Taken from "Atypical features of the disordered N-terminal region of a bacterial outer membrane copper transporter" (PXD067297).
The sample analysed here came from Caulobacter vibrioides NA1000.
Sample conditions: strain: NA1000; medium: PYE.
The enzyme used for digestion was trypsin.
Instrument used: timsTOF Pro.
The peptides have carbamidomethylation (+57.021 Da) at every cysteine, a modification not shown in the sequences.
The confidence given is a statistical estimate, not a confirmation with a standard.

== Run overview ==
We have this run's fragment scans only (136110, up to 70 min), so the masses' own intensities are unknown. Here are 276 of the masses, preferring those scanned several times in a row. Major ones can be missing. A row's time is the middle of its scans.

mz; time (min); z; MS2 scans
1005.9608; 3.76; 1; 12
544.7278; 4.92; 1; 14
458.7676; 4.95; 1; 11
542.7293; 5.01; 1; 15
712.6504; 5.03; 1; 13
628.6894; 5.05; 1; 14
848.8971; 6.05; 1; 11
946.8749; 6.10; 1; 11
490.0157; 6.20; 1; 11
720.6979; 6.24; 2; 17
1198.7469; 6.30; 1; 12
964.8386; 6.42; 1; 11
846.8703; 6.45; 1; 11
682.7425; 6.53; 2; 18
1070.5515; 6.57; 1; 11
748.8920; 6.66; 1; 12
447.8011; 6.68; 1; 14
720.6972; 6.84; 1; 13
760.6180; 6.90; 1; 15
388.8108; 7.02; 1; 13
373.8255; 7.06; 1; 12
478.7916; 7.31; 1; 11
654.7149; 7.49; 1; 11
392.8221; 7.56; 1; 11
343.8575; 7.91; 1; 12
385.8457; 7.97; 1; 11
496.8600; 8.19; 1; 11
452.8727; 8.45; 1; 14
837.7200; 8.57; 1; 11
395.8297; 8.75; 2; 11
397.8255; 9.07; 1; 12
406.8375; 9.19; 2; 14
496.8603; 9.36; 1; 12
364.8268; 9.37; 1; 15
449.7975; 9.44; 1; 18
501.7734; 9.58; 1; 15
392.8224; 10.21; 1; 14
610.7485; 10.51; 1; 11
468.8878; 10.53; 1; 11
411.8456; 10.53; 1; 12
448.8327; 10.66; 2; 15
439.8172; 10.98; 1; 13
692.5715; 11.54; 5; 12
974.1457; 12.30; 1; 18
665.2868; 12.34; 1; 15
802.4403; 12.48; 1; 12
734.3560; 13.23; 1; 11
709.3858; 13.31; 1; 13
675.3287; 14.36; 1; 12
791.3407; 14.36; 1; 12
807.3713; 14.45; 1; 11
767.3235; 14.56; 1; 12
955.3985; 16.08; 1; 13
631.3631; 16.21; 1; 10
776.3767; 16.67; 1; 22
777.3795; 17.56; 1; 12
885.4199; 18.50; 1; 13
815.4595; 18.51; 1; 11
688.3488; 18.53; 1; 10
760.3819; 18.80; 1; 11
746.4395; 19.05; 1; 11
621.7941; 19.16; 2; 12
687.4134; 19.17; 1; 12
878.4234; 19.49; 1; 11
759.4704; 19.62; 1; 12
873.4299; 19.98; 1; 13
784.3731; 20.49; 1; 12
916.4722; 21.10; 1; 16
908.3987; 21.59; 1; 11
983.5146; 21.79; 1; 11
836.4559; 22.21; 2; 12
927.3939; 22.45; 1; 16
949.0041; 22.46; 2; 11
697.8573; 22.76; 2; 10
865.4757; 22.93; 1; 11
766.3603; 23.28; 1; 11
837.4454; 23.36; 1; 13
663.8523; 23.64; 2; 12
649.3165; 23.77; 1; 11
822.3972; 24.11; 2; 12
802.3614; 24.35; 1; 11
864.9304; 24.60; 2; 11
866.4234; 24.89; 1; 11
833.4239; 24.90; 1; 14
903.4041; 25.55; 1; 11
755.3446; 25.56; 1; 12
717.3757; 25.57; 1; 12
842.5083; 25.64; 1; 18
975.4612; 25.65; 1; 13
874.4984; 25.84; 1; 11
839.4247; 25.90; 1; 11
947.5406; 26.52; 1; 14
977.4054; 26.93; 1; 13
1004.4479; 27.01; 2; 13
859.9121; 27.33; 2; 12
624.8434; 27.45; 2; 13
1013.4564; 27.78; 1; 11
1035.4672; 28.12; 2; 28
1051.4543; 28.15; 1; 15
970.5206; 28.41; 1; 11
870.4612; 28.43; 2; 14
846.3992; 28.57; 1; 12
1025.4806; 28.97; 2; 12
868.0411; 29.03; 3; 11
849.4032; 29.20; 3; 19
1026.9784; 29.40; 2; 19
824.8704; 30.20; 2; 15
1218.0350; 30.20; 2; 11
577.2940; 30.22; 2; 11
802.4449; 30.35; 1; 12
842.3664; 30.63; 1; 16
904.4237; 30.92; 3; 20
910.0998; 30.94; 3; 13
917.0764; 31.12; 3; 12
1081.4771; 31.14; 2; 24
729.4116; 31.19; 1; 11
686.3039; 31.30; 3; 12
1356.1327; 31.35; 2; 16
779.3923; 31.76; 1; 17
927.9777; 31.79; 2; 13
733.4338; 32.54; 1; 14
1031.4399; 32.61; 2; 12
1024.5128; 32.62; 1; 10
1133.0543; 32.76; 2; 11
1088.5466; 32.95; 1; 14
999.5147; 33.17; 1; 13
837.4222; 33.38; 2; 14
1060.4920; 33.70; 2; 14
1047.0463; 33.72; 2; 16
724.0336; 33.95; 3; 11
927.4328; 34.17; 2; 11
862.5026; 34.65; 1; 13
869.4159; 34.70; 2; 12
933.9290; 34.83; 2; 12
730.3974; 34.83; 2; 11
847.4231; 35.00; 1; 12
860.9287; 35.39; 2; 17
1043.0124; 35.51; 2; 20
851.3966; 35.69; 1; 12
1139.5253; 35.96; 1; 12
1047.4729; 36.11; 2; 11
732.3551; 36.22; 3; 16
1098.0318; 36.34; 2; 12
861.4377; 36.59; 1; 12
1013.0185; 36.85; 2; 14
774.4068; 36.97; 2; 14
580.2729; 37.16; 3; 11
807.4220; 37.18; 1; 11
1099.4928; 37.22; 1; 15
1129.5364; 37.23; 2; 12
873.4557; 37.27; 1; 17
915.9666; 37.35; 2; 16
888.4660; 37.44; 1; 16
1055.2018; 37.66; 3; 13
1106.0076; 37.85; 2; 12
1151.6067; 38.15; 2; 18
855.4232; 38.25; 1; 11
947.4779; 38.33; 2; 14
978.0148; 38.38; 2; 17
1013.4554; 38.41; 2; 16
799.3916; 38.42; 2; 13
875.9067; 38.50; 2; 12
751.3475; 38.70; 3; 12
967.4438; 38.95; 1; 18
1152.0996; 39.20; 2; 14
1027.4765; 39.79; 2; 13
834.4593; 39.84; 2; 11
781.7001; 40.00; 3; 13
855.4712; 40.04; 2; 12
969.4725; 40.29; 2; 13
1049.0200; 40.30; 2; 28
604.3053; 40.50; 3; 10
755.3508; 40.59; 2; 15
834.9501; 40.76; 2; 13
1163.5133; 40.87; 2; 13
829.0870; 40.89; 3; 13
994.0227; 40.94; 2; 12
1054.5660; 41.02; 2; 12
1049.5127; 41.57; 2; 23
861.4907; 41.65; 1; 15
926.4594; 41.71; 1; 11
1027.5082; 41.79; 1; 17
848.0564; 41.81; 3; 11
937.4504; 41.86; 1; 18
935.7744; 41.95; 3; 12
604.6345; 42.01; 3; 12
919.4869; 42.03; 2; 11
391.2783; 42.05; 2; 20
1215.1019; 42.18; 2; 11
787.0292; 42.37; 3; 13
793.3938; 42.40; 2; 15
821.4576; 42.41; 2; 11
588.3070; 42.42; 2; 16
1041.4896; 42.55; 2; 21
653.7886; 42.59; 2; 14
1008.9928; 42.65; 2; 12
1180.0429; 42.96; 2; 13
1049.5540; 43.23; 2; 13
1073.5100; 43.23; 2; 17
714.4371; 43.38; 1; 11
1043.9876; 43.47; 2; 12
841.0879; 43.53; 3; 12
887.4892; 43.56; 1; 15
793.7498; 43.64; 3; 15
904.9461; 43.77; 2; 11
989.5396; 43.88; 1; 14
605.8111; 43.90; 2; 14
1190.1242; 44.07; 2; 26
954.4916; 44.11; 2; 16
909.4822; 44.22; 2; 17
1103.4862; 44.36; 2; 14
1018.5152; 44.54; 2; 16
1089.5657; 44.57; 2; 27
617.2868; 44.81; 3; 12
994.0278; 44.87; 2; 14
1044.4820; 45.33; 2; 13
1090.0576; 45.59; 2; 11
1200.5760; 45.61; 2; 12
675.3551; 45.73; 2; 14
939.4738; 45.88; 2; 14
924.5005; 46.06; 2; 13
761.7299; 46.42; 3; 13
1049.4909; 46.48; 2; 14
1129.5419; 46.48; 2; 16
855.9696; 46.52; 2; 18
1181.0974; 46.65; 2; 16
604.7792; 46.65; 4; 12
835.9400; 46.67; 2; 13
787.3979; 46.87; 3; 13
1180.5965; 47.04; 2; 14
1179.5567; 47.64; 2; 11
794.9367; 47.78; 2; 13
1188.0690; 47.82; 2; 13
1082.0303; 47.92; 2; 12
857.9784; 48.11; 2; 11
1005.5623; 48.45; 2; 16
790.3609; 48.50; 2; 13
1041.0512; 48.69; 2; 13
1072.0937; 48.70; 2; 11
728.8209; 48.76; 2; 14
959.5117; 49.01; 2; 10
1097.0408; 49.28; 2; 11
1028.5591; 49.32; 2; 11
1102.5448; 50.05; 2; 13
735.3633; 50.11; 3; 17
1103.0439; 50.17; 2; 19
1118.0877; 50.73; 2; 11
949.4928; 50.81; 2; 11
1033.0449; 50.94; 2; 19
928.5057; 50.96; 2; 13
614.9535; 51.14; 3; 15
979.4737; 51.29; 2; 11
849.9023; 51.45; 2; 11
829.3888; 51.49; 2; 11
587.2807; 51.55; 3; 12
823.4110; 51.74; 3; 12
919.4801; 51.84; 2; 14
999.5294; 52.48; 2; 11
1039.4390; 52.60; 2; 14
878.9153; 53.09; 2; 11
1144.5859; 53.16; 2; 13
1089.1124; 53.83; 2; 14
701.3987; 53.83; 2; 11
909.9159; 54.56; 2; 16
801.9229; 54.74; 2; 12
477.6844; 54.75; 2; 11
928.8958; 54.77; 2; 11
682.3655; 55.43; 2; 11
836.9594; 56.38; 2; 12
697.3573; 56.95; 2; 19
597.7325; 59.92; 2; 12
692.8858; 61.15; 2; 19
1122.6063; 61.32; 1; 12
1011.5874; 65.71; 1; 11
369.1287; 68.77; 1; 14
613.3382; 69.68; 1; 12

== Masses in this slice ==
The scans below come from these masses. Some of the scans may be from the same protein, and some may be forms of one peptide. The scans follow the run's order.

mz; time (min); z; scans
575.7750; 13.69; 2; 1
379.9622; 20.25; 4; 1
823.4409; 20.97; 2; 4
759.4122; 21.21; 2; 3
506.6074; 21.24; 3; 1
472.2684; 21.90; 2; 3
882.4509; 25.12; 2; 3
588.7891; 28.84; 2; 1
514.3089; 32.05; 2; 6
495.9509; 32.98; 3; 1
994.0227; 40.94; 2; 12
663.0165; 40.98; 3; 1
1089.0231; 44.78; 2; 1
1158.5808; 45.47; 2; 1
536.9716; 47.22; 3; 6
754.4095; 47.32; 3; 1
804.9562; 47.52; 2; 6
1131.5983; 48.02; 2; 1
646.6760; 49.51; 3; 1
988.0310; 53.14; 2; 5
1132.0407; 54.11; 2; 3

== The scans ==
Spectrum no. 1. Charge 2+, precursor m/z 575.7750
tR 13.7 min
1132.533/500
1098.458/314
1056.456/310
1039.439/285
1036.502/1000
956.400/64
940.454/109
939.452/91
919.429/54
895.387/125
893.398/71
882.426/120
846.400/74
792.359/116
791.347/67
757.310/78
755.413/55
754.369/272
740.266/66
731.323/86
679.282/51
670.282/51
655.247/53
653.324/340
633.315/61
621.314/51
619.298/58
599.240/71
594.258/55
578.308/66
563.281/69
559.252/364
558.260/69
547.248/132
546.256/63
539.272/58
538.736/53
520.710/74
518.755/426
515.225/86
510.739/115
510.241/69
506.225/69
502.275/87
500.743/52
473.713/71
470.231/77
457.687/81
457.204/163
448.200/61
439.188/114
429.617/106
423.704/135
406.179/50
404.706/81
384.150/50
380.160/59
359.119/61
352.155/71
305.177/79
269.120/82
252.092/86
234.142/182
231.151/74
Best hit: NPGQTNYAASK (prob. 0.99)
From: 3-oxoacyl-[acyl-carrier-protein] reductase (CCNA_01747, A0A0H3C8Q3)
Fragment annotation:
1036.50 y10
518.76 y10++
653.32 y6
754.37 y7
234.14 y2
882.43 y8
940.45 y9 13C
939.45 y9
252.09 b3-NH3
269.12 b3
305.18 y3
757.31 b7-H2O
470.23 y9++
510.24 y10-NH3++
380.16 b4-NH3
539.27 y5
594.26 b6-H2O

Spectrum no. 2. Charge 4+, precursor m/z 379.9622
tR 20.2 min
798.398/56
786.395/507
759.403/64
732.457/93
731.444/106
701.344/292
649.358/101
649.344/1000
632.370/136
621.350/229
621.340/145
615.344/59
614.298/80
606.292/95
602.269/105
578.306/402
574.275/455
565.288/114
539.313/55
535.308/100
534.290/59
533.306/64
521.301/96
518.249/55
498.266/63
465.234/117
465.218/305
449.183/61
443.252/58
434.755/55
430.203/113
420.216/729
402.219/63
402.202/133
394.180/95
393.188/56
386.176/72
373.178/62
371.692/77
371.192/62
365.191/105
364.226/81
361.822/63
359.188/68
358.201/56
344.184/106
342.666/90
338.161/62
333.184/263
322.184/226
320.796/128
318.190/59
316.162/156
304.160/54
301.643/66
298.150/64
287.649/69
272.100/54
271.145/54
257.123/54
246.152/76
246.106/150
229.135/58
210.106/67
Best hit: ALHAQGAHVVLSGTR (prob. 0.99)
From: 3-oxoacyl-[acyl-carrier-protein] reductase (CCNA_01747, A0A0H3C8Q3)
Fragment annotation:
649.34 b7
420.22 y4
786.40 b8
578.31 b6
333.18 y3
322.18 b3
316.16 y3-NH3
246.11 int SGT
621.34 b13++
632.37 y6
402.20 y4-H2O
731.44 y7
365.19 int GAHV
394.18 int HAQG
533.31 y5
615.34 y6-NH3
434.76 y8++
257.12 int AQG

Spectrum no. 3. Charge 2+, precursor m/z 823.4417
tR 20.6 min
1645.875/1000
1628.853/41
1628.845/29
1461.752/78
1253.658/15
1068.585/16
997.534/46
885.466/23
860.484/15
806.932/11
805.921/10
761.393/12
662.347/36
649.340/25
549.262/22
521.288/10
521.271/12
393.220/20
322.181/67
Compared with scan 2, this peptide measures about 129.05 Da heavier. Shared peaks include scan 2's b7. Shifted by that mass: scan 2's y4 to 549.26 (y5 here), y5 to 662.35 (y6 here), y7 to 860.48 (y8 here).
Best hit: ALHAQGAHVVLSGTRE (prob. 0.99)
From: 3-oxoacyl-[acyl-carrier-protein] reductase (CCNA_01747, A0A0H3C8Q3)
Fragment annotation:
1645.88 precursor
1461.75 y14
997.53 y9
662.35 y6
649.34 b7
885.47 b9
549.26 y5
393.22 b4
1068.59 y10
860.48 y8
1253.66 y12
521.29 b5

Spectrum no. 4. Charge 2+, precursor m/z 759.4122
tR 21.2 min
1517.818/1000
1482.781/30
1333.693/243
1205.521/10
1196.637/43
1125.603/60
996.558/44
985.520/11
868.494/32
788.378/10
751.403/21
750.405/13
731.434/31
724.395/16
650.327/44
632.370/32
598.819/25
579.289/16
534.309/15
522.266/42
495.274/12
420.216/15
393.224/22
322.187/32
Compared with scan 2, this peptide measures about 0.99 Da heavier. The peaks in common include scan 2's b3, y4, y6 and y7. Shifted by that mass: that scan's b6 to 579.29, b7 to 650.33.
Best hit: ALHAQ(deam)GAHVVLSGTR (prob. 0.99)
From: 3-oxoacyl-[acyl-carrier-protein] reductase (CCNA_01747, A0A0H3C8Q3)
Fragment annotation:
1517.82 precursor
1333.69 y13
1125.60 y11
996.56 y10
650.33 b7
1196.64 y12
522.27 b5
322.19 b3
868.49 y8
632.37 y6
731.43 y7
598.82 y12++
393.22 b4
579.29 b6
420.22 y4
750.41 precursor-H2O++
985.52 b10

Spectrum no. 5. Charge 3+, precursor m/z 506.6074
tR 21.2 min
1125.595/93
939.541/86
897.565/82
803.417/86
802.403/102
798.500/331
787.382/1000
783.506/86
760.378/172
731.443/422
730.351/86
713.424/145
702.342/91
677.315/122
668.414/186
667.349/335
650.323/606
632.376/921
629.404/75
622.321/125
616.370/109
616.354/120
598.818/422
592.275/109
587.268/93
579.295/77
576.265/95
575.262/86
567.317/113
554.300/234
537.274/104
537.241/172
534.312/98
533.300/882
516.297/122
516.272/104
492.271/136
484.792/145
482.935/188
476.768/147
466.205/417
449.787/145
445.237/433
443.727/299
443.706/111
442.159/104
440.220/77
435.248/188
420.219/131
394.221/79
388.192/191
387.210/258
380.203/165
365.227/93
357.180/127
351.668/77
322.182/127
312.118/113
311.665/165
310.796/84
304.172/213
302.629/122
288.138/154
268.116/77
The same neutral mass as scan 4, in a different charge state and at about the same time. Shared peaks include scan 4's b3, b6, b7, y4, y6, y7, y11 and y12++.
Best hit: ALHAQ(deam)GAHVVLSGTR (prob. 0.95)
From: 3-oxoacyl-[acyl-carrier-protein] reductase (CCNA_01747, A0A0H3C8Q3)
Fragment annotation:
787.38 b8
632.38 y6
533.30 y5
650.32 b7
445.24 y13+++
598.82 y12++
731.44 y7
667.35 y13++
443.73 b9++
554.30 y11-H2O++
304.17 b3-H2O
713.42 y7-H2O
420.22 y4
322.18 b3
516.27 y5-NH3
1125.60 y11
939.54 y9
579.30 b6

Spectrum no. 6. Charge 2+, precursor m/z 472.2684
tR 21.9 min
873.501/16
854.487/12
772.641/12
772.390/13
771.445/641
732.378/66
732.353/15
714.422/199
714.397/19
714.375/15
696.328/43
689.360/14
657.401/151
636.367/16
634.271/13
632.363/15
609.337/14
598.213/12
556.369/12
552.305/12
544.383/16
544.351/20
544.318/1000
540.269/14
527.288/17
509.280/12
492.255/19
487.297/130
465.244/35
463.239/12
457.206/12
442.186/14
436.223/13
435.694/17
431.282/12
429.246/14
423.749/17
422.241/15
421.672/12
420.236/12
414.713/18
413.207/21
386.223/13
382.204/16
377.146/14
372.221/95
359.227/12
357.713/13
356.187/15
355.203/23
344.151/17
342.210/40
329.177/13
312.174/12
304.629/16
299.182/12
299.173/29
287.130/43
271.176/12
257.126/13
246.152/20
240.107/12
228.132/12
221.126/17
Best hit: ATGGIGGAIAR (prob. 0.99)
From: 3-oxoacyl-[acyl-carrier-protein] reductase (CCNA_01747, A0A0H3C8Q3)
Fragment annotation:
544.32 y6
771.45 y9
714.42 y8
657.40 y7
487.30 y5
287.13 b4
342.21 y3-NH3
246.15 y2
527.29 y6-NH3
382.20 b5-H2O
357.71 y8++
386.22 y9++
329.18 int TGGI
854.49 y10-H2O
228.13 int GGI

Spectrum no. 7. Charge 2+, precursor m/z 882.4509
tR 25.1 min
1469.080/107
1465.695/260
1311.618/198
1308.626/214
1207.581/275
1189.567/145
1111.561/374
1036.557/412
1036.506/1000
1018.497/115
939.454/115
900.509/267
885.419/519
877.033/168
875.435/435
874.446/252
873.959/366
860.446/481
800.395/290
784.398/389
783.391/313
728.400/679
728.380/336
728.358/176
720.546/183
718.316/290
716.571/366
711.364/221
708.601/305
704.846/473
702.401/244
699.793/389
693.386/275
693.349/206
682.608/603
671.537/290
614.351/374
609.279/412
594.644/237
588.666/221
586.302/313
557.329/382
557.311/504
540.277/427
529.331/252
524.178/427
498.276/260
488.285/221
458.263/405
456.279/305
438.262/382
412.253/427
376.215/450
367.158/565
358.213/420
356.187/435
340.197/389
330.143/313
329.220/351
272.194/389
Best hit: SIVGVTGNPGQTNYAASK (prob. 0.90)
From: 3-oxoacyl-[acyl-carrier-protein] reductase (CCNA_01747, A0A0H3C8Q3)
Fragment annotation:
1036.51 y10
728.40 b8
376.22 y4
358.21 y4-H2O
272.19 a3
438.26 b5-H2O
557.33 b6
614.35 b7
1111.56 b12
456.28 b5
1207.58 y12
529.33 a6
711.36 b8-NH3
1308.63 y13
1189.57 y12-H2O
939.45 y9
1018.50 y10-H2O

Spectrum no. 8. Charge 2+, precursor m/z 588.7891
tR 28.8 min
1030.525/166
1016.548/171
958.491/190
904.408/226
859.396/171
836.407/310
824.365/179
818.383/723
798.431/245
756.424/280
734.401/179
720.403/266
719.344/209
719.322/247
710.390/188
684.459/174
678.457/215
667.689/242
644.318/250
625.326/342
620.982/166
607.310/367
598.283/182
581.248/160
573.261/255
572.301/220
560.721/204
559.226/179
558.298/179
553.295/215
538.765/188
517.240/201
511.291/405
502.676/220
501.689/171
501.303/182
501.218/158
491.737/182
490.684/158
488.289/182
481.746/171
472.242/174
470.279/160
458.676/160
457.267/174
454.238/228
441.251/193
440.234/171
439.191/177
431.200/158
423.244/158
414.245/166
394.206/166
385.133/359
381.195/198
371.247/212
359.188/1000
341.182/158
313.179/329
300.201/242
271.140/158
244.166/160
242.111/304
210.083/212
Best hit: ASTVVANLSDAE (prob. 0.65)
From: 3-oxoacyl-[acyl-carrier-protein] reductase (CCNA_01747, A0A0H3C8Q3), if the peptide is right
Fragment annotation:
359.19 b4
818.38 y8
511.29 b6-H2O
625.33 b7-H2O
242.11 b3-H2O
756.42 b8
719.32 y7
958.49 b10
341.18 b4-H2O

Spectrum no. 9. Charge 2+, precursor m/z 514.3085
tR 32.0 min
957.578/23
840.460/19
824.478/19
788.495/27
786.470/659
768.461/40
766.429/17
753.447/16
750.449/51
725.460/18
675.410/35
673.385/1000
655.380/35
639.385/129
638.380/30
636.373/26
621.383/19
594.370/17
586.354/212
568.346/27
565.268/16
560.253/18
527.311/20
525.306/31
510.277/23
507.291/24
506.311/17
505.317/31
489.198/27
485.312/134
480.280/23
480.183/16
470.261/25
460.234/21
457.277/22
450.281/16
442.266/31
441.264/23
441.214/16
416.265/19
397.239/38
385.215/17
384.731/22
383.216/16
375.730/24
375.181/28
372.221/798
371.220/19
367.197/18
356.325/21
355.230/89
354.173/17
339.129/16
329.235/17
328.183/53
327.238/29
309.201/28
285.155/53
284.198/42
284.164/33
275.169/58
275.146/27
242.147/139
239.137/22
Best hit: AGILSTIPAGK (prob. 0.99)
From: 3-oxoacyl-[acyl-carrier-protein] reductase (CCNA_01747, A0A0H3C8Q3)
Fragment annotation:
673.39 y7
372.22 y4
786.47 y8
586.35 y6
242.15 b3
485.31 y5
355.23 b4
275.17 y3
284.20 int GIL
768.46 y8-H2O
655.38 y7-H2O
525.31 b6-H2O
442.27 b5
638.38 b7-H2O
327.24 a4
568.35 y6-H2O
384.73 y8-H2O++
824.48 b9
450.28 y9++
753.45 b8

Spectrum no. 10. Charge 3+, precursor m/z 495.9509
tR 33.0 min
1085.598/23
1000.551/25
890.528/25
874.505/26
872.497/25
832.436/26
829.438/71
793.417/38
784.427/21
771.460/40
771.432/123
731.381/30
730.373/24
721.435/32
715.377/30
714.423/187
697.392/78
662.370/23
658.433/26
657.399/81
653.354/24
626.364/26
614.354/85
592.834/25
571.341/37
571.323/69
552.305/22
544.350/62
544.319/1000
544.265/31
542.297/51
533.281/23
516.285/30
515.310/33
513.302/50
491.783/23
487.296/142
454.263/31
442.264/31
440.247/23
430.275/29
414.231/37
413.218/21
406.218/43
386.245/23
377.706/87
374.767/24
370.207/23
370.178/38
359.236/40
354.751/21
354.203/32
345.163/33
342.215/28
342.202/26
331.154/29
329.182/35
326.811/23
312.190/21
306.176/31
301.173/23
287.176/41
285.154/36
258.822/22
Relative to scan 6, the neutral mass is about 542.31 Da heavier. The peaks in common include that scan's y5, y6, y7 and y8. Shifted by that mass: that scan's b4 to 829.44 (b10 here).
Best hit: TALVTGATGGIGGAIAR (prob. 0.99)
From: 3-oxoacyl-[acyl-carrier-protein] reductase (CCNA_01747, A0A0H3C8Q3)
Fragment annotation:
544.32 y6
714.42 y8
487.30 y5
614.35 b7
657.40 y7
697.39 b8-H2O
829.44 b10
542.30 y13-H2O++
359.24 y3
285.15 int GGIG
329.18 int VTGA
430.28 y4
342.22 y3-NH3
872.50 y10
1000.55 y12
491.78 y12-H2O++

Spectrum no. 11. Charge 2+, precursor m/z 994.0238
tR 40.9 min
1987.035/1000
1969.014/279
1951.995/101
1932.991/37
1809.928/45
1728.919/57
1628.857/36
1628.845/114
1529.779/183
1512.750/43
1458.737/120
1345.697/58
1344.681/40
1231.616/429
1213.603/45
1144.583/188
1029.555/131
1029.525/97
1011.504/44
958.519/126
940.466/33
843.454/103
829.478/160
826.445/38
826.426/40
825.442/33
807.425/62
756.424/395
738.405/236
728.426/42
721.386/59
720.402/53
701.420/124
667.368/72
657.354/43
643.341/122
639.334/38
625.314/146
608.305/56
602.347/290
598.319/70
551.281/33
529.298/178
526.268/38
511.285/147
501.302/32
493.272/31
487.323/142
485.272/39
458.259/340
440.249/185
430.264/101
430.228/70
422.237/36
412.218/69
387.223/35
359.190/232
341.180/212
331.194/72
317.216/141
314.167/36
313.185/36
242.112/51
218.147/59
Best hit: ASTVVANLSDAEQVDGLVAK (prob. 0.99)
From: 3-oxoacyl-[acyl-carrier-protein] reductase (CCNA_01747, A0A0H3C8Q3)
Fragment annotation:
1987.04 precursor
1231.62 y12
756.42 b8
458.26 b5
602.35 y6
738.41 b8-H2O
359.19 b4
341.18 b4-H2O
1144.58 y11
440.25 b5-H2O
1529.78 y15
529.30 b6
829.48 y8
511.29 b6-H2O
487.32 y5
317.22 y3
1029.56 y10
958.52 y9
701.42 y7
643.34 b7
1458.74 y14
1628.85 y16
843.45 b9
430.26 a5
1029.53 b11
331.19 a4
218.15 y2
242.11 b3-H2O
1213.60 y12-H2O
1011.50 b11-H2O
1512.75 y15-NH3
728.43 a8
826.43 b9-NH3
387.22 int STVV
940.47 b10-H2O
825.44 b9-H2O
501.30 a6

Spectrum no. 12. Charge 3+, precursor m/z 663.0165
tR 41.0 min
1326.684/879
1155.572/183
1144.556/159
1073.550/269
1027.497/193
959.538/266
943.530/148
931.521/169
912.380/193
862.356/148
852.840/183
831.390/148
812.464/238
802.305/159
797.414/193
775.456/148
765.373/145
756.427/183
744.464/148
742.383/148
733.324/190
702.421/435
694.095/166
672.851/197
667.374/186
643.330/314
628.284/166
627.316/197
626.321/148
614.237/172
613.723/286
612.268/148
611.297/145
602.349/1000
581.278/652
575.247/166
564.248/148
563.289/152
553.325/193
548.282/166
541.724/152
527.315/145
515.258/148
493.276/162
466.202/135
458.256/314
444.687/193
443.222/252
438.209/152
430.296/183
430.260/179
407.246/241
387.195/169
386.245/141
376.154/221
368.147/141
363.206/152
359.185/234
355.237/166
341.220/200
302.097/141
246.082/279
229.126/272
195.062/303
The same neutral mass as scan 11, in a different charge state and at about the same time. Recurring here: scan 11's b4, b5, b7, b8 and y6.
Best hit: ASTVVANLSDAEQVDGLVAK (prob. 0.90)
From: 3-oxoacyl-[acyl-carrier-protein] reductase (CCNA_01747, A0A0H3C8Q3)
Fragment annotation:
602.35 y6
1326.68 y13-H2O
458.26 b5
643.33 b7
812.46 y8-NH3
359.19 b4
672.85 y13++
430.30 y4
756.43 b8
430.26 a5
1144.56 y11
626.32 b7-NH3
765.37 y15++

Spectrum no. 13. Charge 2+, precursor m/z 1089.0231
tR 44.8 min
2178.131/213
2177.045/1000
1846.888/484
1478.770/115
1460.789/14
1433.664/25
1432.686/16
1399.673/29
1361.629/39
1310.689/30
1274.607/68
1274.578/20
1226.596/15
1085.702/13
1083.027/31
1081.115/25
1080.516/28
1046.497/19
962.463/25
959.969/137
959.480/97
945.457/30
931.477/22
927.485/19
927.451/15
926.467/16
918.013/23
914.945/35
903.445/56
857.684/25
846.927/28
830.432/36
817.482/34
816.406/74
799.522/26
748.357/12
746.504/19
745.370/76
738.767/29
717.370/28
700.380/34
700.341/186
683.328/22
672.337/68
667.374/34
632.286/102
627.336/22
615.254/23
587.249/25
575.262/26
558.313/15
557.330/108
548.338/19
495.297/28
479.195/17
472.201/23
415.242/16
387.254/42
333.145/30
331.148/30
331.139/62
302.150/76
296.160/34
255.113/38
Best hit: CVAPGFIASPMTDALNEQQK (prob. 0.99)
From: 3-oxoacyl-[acyl-carrier-protein] reductase (CCNA_01747, A0A0H3C8Q3)
Fragment annotation:
2177.05 precursor
1846.89 y17
632.29 b6
959.48 y18++
302.15 int PGF
745.37 b7
816.41 b8
1274.61 y11
331.14 b3
903.45 b9
1361.63 y12
830.43 y7
914.95 y17-H2O++
945.46 y8
846.93 y15++
717.37 a7
1080.52 precursor-NH3++
1046.50 y9
1432.69 y13
927.45 y8-H2O

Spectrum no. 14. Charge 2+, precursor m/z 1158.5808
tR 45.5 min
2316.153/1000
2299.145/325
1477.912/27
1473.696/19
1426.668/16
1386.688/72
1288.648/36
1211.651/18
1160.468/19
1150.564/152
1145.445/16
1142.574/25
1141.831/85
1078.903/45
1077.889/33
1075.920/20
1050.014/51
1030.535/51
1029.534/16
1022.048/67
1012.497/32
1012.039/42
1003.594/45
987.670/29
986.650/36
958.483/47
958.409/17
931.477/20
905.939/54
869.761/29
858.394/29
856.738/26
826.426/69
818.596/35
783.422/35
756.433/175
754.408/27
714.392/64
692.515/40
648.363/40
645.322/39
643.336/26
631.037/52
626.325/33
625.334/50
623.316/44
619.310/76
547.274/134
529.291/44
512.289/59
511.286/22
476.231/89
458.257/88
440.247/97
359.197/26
Against scan 11, this peptide measures about 329.11 Da heavier. The peaks in common include that scan's b4, b5, b6, b7, b8 and b11. Moved by the same mass: that scan's y2 to 547.27 (y5 here), y6 to 931.48 (y9 here), y7 to 1030.54 (y10 here), y11 to 1473.70 (y14 here).
Best hit: ASTVVANLSDAEQVDGLVAKAEE (prob. 0.99)
From: 3-oxoacyl-[acyl-carrier-protein] reductase (CCNA_01747, A0A0H3C8Q3)
Fragment annotation:
2316.15 precursor
756.43 b8
547.27 y5
440.25 b5-H2O
476.23 y4
458.26 b5
826.43 b9-NH3
1030.54 y10
625.33 b7-H2O
958.48 b10
529.29 b6
1012.04 b21-NH3++
626.33 b7-NH3
1012.50 b11-NH3
359.20 b4
643.34 b7
511.29 b6-H2O
931.48 y9
1473.70 y14
1029.53 b11

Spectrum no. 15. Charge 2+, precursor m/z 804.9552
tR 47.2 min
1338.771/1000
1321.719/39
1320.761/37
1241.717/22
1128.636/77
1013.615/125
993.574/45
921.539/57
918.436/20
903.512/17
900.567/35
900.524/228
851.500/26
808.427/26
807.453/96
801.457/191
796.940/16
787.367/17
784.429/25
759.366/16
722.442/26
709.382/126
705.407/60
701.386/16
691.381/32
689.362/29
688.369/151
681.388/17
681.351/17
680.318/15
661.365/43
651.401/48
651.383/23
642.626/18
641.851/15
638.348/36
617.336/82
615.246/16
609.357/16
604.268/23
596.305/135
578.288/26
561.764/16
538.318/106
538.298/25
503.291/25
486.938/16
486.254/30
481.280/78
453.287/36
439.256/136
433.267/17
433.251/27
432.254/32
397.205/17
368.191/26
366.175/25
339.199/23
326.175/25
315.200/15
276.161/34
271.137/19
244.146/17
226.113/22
Best hit: AAGAPLDIVIANAGVTR (prob. 0.99)
From: 3-oxoacyl-[acyl-carrier-protein] reductase (CCNA_01747, A0A0H3C8Q3)
Fragment annotation:
1338.77 y13
900.52 y9
801.46 y8
688.37 y7
439.26 int PLDI
596.31 b7
709.38 b8
1013.62 y10
538.32 int PLDIV
617.34 y6
481.28 b6
1128.64 y11
705.41 y14++
921.54 b10
651.40 int PLDIVI
661.37 y13-NH3++
1320.76 y13-H2O
276.16 y2
432.25 y4
691.38 b8-H2O
578.29 b7-H2O
368.19 b5
784.43 y8-NH3
503.29 y5
339.20 int GAPL
1241.72 y12
271.14 b4
681.39 a8
397.21 int APLD

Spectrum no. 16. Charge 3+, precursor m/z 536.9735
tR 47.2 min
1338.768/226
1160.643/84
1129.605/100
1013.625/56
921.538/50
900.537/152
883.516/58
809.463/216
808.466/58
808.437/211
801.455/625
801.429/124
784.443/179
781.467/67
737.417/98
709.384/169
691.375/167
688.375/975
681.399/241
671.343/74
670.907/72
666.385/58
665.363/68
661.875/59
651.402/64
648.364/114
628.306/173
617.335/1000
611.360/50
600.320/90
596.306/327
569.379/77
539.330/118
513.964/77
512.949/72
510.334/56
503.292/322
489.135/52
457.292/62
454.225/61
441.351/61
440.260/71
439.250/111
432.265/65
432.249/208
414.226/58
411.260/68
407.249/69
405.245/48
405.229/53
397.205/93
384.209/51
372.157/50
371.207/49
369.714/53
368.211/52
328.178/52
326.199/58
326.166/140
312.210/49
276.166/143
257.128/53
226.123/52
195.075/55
The same neutral mass as scan 15, in a different charge state and at about the same time. The peaks in common include scan 15's y4, y5, y6, y7, y8, y9, y10 and y13.
Best hit: AAGAPLDIVIANAGVTR (prob. 0.99)
From: 3-oxoacyl-[acyl-carrier-protein] reductase (CCNA_01747, A0A0H3C8Q3)
Fragment annotation:
617.34 y6
688.38 y7
801.46 y8
596.31 b7
503.29 y5
1338.77 y13
432.25 y4
784.44 y8-NH3
709.38 b8
691.38 b8-H2O
900.54 y9
276.17 y2
397.21 int APLD
600.32 y6-NH3
1160.64 b13-NH3
671.34 y7-NH3
651.40 int PLDIVI
808.47 b9
1013.63 y10
921.54 b10

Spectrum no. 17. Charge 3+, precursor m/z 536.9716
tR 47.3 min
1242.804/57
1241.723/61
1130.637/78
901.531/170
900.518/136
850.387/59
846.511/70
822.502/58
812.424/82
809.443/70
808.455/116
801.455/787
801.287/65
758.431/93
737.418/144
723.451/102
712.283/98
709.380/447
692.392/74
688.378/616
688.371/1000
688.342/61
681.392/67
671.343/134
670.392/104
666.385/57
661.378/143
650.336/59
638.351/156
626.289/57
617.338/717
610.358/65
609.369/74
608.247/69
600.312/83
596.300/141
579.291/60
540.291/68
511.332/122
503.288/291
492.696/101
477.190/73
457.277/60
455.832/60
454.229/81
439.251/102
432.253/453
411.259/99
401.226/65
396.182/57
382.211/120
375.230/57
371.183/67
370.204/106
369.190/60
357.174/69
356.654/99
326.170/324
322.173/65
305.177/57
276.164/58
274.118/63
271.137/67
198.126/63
Same neutral mass as scan 15, in a different charge state and at about the same time. Shared peaks include scan 15's y2, y4, y5, y6, y7, y8, y9 and y12.
Best hit: AAGAPLDIVIANAGVTR (prob. 0.99)
From: 3-oxoacyl-[acyl-carrier-protein] reductase (CCNA_01747, A0A0H3C8Q3)
Fragment annotation:
688.37 y7
801.46 y8
617.34 y6
432.25 y4
709.38 b8
326.17 int PLD
503.29 y5
661.38 y13-NH3++
596.30 b7
900.52 y9
671.34 y7-NH3
808.46 b9
370.20 int IANA
439.25 int PLDI
600.31 y6-NH3
271.14 b4
681.39 a8
401.23 y8++
1241.72 y12
276.16 y2
375.23 y3

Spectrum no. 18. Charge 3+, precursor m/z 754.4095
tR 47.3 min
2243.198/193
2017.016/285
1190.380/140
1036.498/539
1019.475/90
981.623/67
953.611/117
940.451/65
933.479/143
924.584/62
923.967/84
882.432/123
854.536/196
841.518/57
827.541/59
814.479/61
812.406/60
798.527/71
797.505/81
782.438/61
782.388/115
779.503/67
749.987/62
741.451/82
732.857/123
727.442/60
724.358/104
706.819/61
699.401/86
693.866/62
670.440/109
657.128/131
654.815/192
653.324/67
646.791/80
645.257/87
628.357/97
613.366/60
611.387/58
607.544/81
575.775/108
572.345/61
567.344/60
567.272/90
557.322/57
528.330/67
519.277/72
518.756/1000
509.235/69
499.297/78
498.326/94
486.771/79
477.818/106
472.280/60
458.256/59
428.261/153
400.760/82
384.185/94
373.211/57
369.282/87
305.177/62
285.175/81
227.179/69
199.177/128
Against scan 1, the neutral mass is about 1110.67 Da heavier. Shared peaks include that scan's y3, y6, y8, y10 and y10++.
Best hit: IIGITSIVGVTGNPGQTNYAASK (prob. 0.99)
From: 3-oxoacyl-[acyl-carrier-protein] reductase (CCNA_01747, A0A0H3C8Q3)
Fragment annotation:
518.76 y10++
1036.50 y10
2017.02 y21-H2O
854.54 b9
654.82 y13++
199.18 a2
732.86 y15++
882.43 y8
953.61 b10
782.39 y16++
575.78 y11++
724.36 y15-NH3++
384.19 int PGQT
498.33 b5
567.27 y11-NH3++
1019.48 y10-NH3
923.97 y19-H2O++
797.51 b8
227.18 b2
653.32 y6
779.50 b8-H2O
305.18 y3
567.34 b6-H2O

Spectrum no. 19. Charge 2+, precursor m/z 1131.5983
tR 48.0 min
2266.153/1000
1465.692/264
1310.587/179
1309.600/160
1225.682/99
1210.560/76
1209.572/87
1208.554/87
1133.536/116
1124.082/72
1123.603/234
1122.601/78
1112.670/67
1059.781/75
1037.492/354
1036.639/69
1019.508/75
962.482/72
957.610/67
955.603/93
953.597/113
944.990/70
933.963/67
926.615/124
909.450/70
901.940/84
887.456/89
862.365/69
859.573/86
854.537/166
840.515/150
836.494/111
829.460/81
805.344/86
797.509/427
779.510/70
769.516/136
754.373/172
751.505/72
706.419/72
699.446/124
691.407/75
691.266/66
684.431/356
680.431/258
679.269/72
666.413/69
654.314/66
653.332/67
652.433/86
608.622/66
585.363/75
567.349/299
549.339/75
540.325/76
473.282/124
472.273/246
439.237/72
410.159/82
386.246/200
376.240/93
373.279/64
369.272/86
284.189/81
Against scan 18, the neutral mass is about 0.98 Da heavier. Recurring here: scan 18's b8, b9, b10 and y6. Shifted by that mass: that scan's y10 to 1037.49.
Best hit: IIGITSIVGVTGNPGQ(deam)TNYAASK (prob. 0.85)
From: 3-oxoacyl-[acyl-carrier-protein] reductase (CCNA_01747, A0A0H3C8Q3)
Fragment annotation:
797.51 b8
1037.49 y10
567.35 b6-H2O
1465.69 y15
680.43 b7-H2O
754.37 y7
854.54 b9
1309.60 y13
769.52 a8
1133.54 y11-H2O
953.60 b10
1208.55 y12
1122.60 precursor-H2O++
585.36 b6
779.51 b8-H2O
1036.64 b11-H2O
653.33 y6

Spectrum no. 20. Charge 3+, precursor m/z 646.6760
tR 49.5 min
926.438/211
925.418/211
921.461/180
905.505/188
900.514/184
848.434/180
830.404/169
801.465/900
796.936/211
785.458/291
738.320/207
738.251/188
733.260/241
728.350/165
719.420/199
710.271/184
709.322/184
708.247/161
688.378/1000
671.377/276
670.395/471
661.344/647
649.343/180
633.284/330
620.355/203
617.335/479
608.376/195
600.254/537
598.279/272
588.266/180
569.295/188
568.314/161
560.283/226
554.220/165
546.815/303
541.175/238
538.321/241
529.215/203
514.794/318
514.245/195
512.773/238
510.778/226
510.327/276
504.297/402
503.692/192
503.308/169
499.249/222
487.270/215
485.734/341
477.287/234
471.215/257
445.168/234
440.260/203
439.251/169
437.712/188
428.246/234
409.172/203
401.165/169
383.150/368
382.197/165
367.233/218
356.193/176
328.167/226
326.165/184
Compared with scan 16, this peptide measures about 329.11 Da heavier. Shared peaks include scan 16's y6, y7 and y8. Shifted by that mass: scan 16's b7 to 925.42 (b10 here).
Best hit: AEEAAGAPLDIVIANAGVTR (prob. 0.90)
From: 3-oxoacyl-[acyl-carrier-protein] reductase (CCNA_01747, A0A0H3C8Q3)
Fragment annotation:
688.38 y7
801.47 y8
600.25 b7
617.34 y6
383.15 b4-H2O
538.32 int PLDIV
925.42 b10
900.51 y9
401.17 b4
439.25 int PLDI

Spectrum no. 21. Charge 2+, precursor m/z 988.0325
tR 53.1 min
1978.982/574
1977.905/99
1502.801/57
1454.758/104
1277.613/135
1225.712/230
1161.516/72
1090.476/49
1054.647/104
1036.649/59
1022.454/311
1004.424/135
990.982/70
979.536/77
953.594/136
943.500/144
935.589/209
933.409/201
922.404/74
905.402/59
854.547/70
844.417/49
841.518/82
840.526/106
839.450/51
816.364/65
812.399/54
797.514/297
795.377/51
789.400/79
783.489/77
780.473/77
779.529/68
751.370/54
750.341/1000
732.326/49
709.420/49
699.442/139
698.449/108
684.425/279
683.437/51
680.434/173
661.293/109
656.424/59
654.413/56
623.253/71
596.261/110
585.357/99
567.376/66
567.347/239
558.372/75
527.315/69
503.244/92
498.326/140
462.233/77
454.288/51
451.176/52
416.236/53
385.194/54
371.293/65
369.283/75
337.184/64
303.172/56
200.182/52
Relative to scan 18, this peptide measures about 286.16 Da lighter. The peaks in common include that scan's b5, b8, b9 and b10. Moved by the same mass: that scan's y10 to 750.34 (y7 here).
Best hit: IIGITSIVGVTGNPGQTNYA (prob. 0.90)
From: 3-oxoacyl-[acyl-carrier-protein] reductase (CCNA_01747, A0A0H3C8Q3)
Fragment annotation:
750.34 y7
1022.45 y10
797.51 b8
567.35 b6-H2O
1225.71 b13
935.59 b10-H2O
680.43 b7-H2O
498.33 b5
953.59 b10
1004.42 y10-H2O
1277.61 y13
596.26 y5
661.29 int PGQTNY
698.45 b7
1054.65 b11
585.36 b6
1161.52 y12-NH3
854.55 b9
1036.65 b11-H2O
451.18 y4-NH3
732.33 y7-H2O

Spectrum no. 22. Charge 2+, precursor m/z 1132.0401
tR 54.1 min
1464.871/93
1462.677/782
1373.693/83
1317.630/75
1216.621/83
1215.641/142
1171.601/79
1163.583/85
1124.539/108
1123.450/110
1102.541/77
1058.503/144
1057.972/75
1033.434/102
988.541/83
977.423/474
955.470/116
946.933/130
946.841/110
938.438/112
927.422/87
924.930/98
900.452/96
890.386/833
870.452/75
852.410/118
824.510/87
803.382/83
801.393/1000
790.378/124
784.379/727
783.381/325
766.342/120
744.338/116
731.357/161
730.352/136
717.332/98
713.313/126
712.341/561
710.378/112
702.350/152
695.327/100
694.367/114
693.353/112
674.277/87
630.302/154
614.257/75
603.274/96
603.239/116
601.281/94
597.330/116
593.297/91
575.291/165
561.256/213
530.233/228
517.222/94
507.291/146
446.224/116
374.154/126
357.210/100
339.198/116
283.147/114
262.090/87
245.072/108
Best hit: GVTVNCVAPGFIASPMTDALNE (prob. 0.90)
From: 3-oxoacyl-[acyl-carrier-protein] reductase (CCNA_01747, A0A0H3C8Q3)
Fragment annotation:
801.39 b8
890.39 y8
1462.68 y14
784.38 b8-NH3
712.34 b7-H2O
977.42 y9
783.38 b8-H2O
561.26 y5
1215.64 b12
730.35 b7
339.20 b4-H2O
446.22 y4
955.47 b10
938.44 b10-NH3
245.07 y2-NH3
357.21 b4
1373.69 b14
1102.54 b11
614.26 b6-NH3

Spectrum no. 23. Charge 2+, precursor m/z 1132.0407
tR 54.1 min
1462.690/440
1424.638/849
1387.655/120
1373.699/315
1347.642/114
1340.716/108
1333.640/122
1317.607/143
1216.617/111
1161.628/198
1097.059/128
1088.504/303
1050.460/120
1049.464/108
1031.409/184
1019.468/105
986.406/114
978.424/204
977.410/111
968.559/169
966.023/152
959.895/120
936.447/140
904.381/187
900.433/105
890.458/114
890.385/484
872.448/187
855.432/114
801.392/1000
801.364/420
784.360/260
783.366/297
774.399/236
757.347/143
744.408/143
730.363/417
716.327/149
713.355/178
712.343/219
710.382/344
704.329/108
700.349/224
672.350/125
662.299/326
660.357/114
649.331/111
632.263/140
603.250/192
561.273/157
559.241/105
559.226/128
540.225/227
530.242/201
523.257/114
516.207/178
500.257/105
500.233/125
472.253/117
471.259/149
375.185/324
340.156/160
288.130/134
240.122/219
Same precursor as scan 22 and at about the same time. Recurring here: that scan's b7, b8, b14, y8, y9 and y14.
Best hit: GVTVNCVAPGFIASPMTDALNE (prob. 0.90)
From: 3-oxoacyl-[acyl-carrier-protein] reductase (CCNA_01747, A0A0H3C8Q3)
Fragment annotation:
801.39 b8
890.39 y8
1462.69 y14
730.36 b7
662.30 y6
375.19 y3
1373.70 b14
783.37 b8-H2O
784.36 b8-NH3
712.34 b7-H2O
471.26 b5
1347.64 y13-H2O
977.41 y9

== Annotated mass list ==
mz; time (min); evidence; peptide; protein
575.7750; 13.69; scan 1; NPGQTNYAASK; 3-oxoacyl-[acyl-carrier-protein] reductase (A0A0H3C8Q3)
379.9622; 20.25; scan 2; ALHAQGAHVVLSGTR; 3-oxoacyl-[acyl-carrier-protein] reductase (A0A0H3C8Q3)
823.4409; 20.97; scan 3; ALHAQGAHVVLSGTRE; 3-oxoacyl-[acyl-carrier-protein] reductase (A0A0H3C8Q3)
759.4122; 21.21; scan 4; ALHAQ(deam)GAHVVLSGTR; 3-oxoacyl-[acyl-carrier-protein] reductase (A0A0H3C8Q3)
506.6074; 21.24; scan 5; ALHAQ(deam)GAHVVLSGTR; 3-oxoacyl-[acyl-carrier-protein] reductase (A0A0H3C8Q3)
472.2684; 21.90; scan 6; ATGGIGGAIAR; 3-oxoacyl-[acyl-carrier-protein] reductase (A0A0H3C8Q3)
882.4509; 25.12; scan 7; SIVGVTGNPGQTNYAASK; 3-oxoacyl-[acyl-carrier-protein] reductase (A0A0H3C8Q3)
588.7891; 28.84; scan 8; ASTVVANLSDAE (uncertain); 3-oxoacyl-[acyl-carrier-protein] reductase (A0A0H3C8Q3), if the peptide is right
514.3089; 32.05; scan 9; AGILSTIPAGK; 3-oxoacyl-[acyl-carrier-protein] reductase (A0A0H3C8Q3)
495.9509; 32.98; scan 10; TALVTGATGGIGGAIAR; 3-oxoacyl-[acyl-carrier-protein] reductase (A0A0H3C8Q3)
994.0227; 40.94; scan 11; ASTVVANLSDAEQVDGLVAK; 3-oxoacyl-[acyl-carrier-protein] reductase (A0A0H3C8Q3)
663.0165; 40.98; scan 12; ASTVVANLSDAEQVDGLVAK; 3-oxoacyl-[acyl-carrier-protein] reductase (A0A0H3C8Q3)
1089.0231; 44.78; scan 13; CVAPGFIASPMTDALNEQQK; 3-oxoacyl-[acyl-carrier-protein] reductase (A0A0H3C8Q3)
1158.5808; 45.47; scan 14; ASTVVANLSDAEQVDGLVAKAEE; 3-oxoacyl-[acyl-carrier-protein] reductase (A0A0H3C8Q3)
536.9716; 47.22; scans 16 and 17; AAGAPLDIVIANAGVTR; 3-oxoacyl-[acyl-carrier-protein] reductase (A0A0H3C8Q3)
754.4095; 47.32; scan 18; IIGITSIVGVTGNPGQTNYAASK; 3-oxoacyl-[acyl-carrier-protein] reductase (A0A0H3C8Q3)
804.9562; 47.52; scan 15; AAGAPLDIVIANAGVTR; 3-oxoacyl-[acyl-carrier-protein] reductase (A0A0H3C8Q3)
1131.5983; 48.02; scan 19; IIGITSIVGVTGNPGQ(deam)TNYAASK; 3-oxoacyl-[acyl-carrier-protein] reductase (A0A0H3C8Q3)
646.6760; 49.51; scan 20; AEEAAGAPLDIVIANAGVTR; 3-oxoacyl-[acyl-carrier-protein] reductase (A0A0H3C8Q3)
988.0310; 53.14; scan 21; IIGITSIVGVTGNPGQTNYA; 3-oxoacyl-[acyl-carrier-protein] reductase (A0A0H3C8Q3)
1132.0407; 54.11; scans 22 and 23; GVTVNCVAPGFIASPMTDALNE; 3-oxoacyl-[acyl-carrier-protein] reductase (A0A0H3C8Q3)

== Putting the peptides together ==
- Scans 1, 2, 3, 4, 5, 6, 7, 9, 10, 11, 12, 13, 14, 15, 16, 17, 18, 19, 20, 21, 22 and 23: 15 peptides of 3-oxoacyl-[acyl-carrier-protein] reductase (CCNA_01747, A0A0H3C8Q3). These scans cover residues 8-40, 54-93, 135-157 and 175-210 of its 246 residues. Scan 8 may belong here too.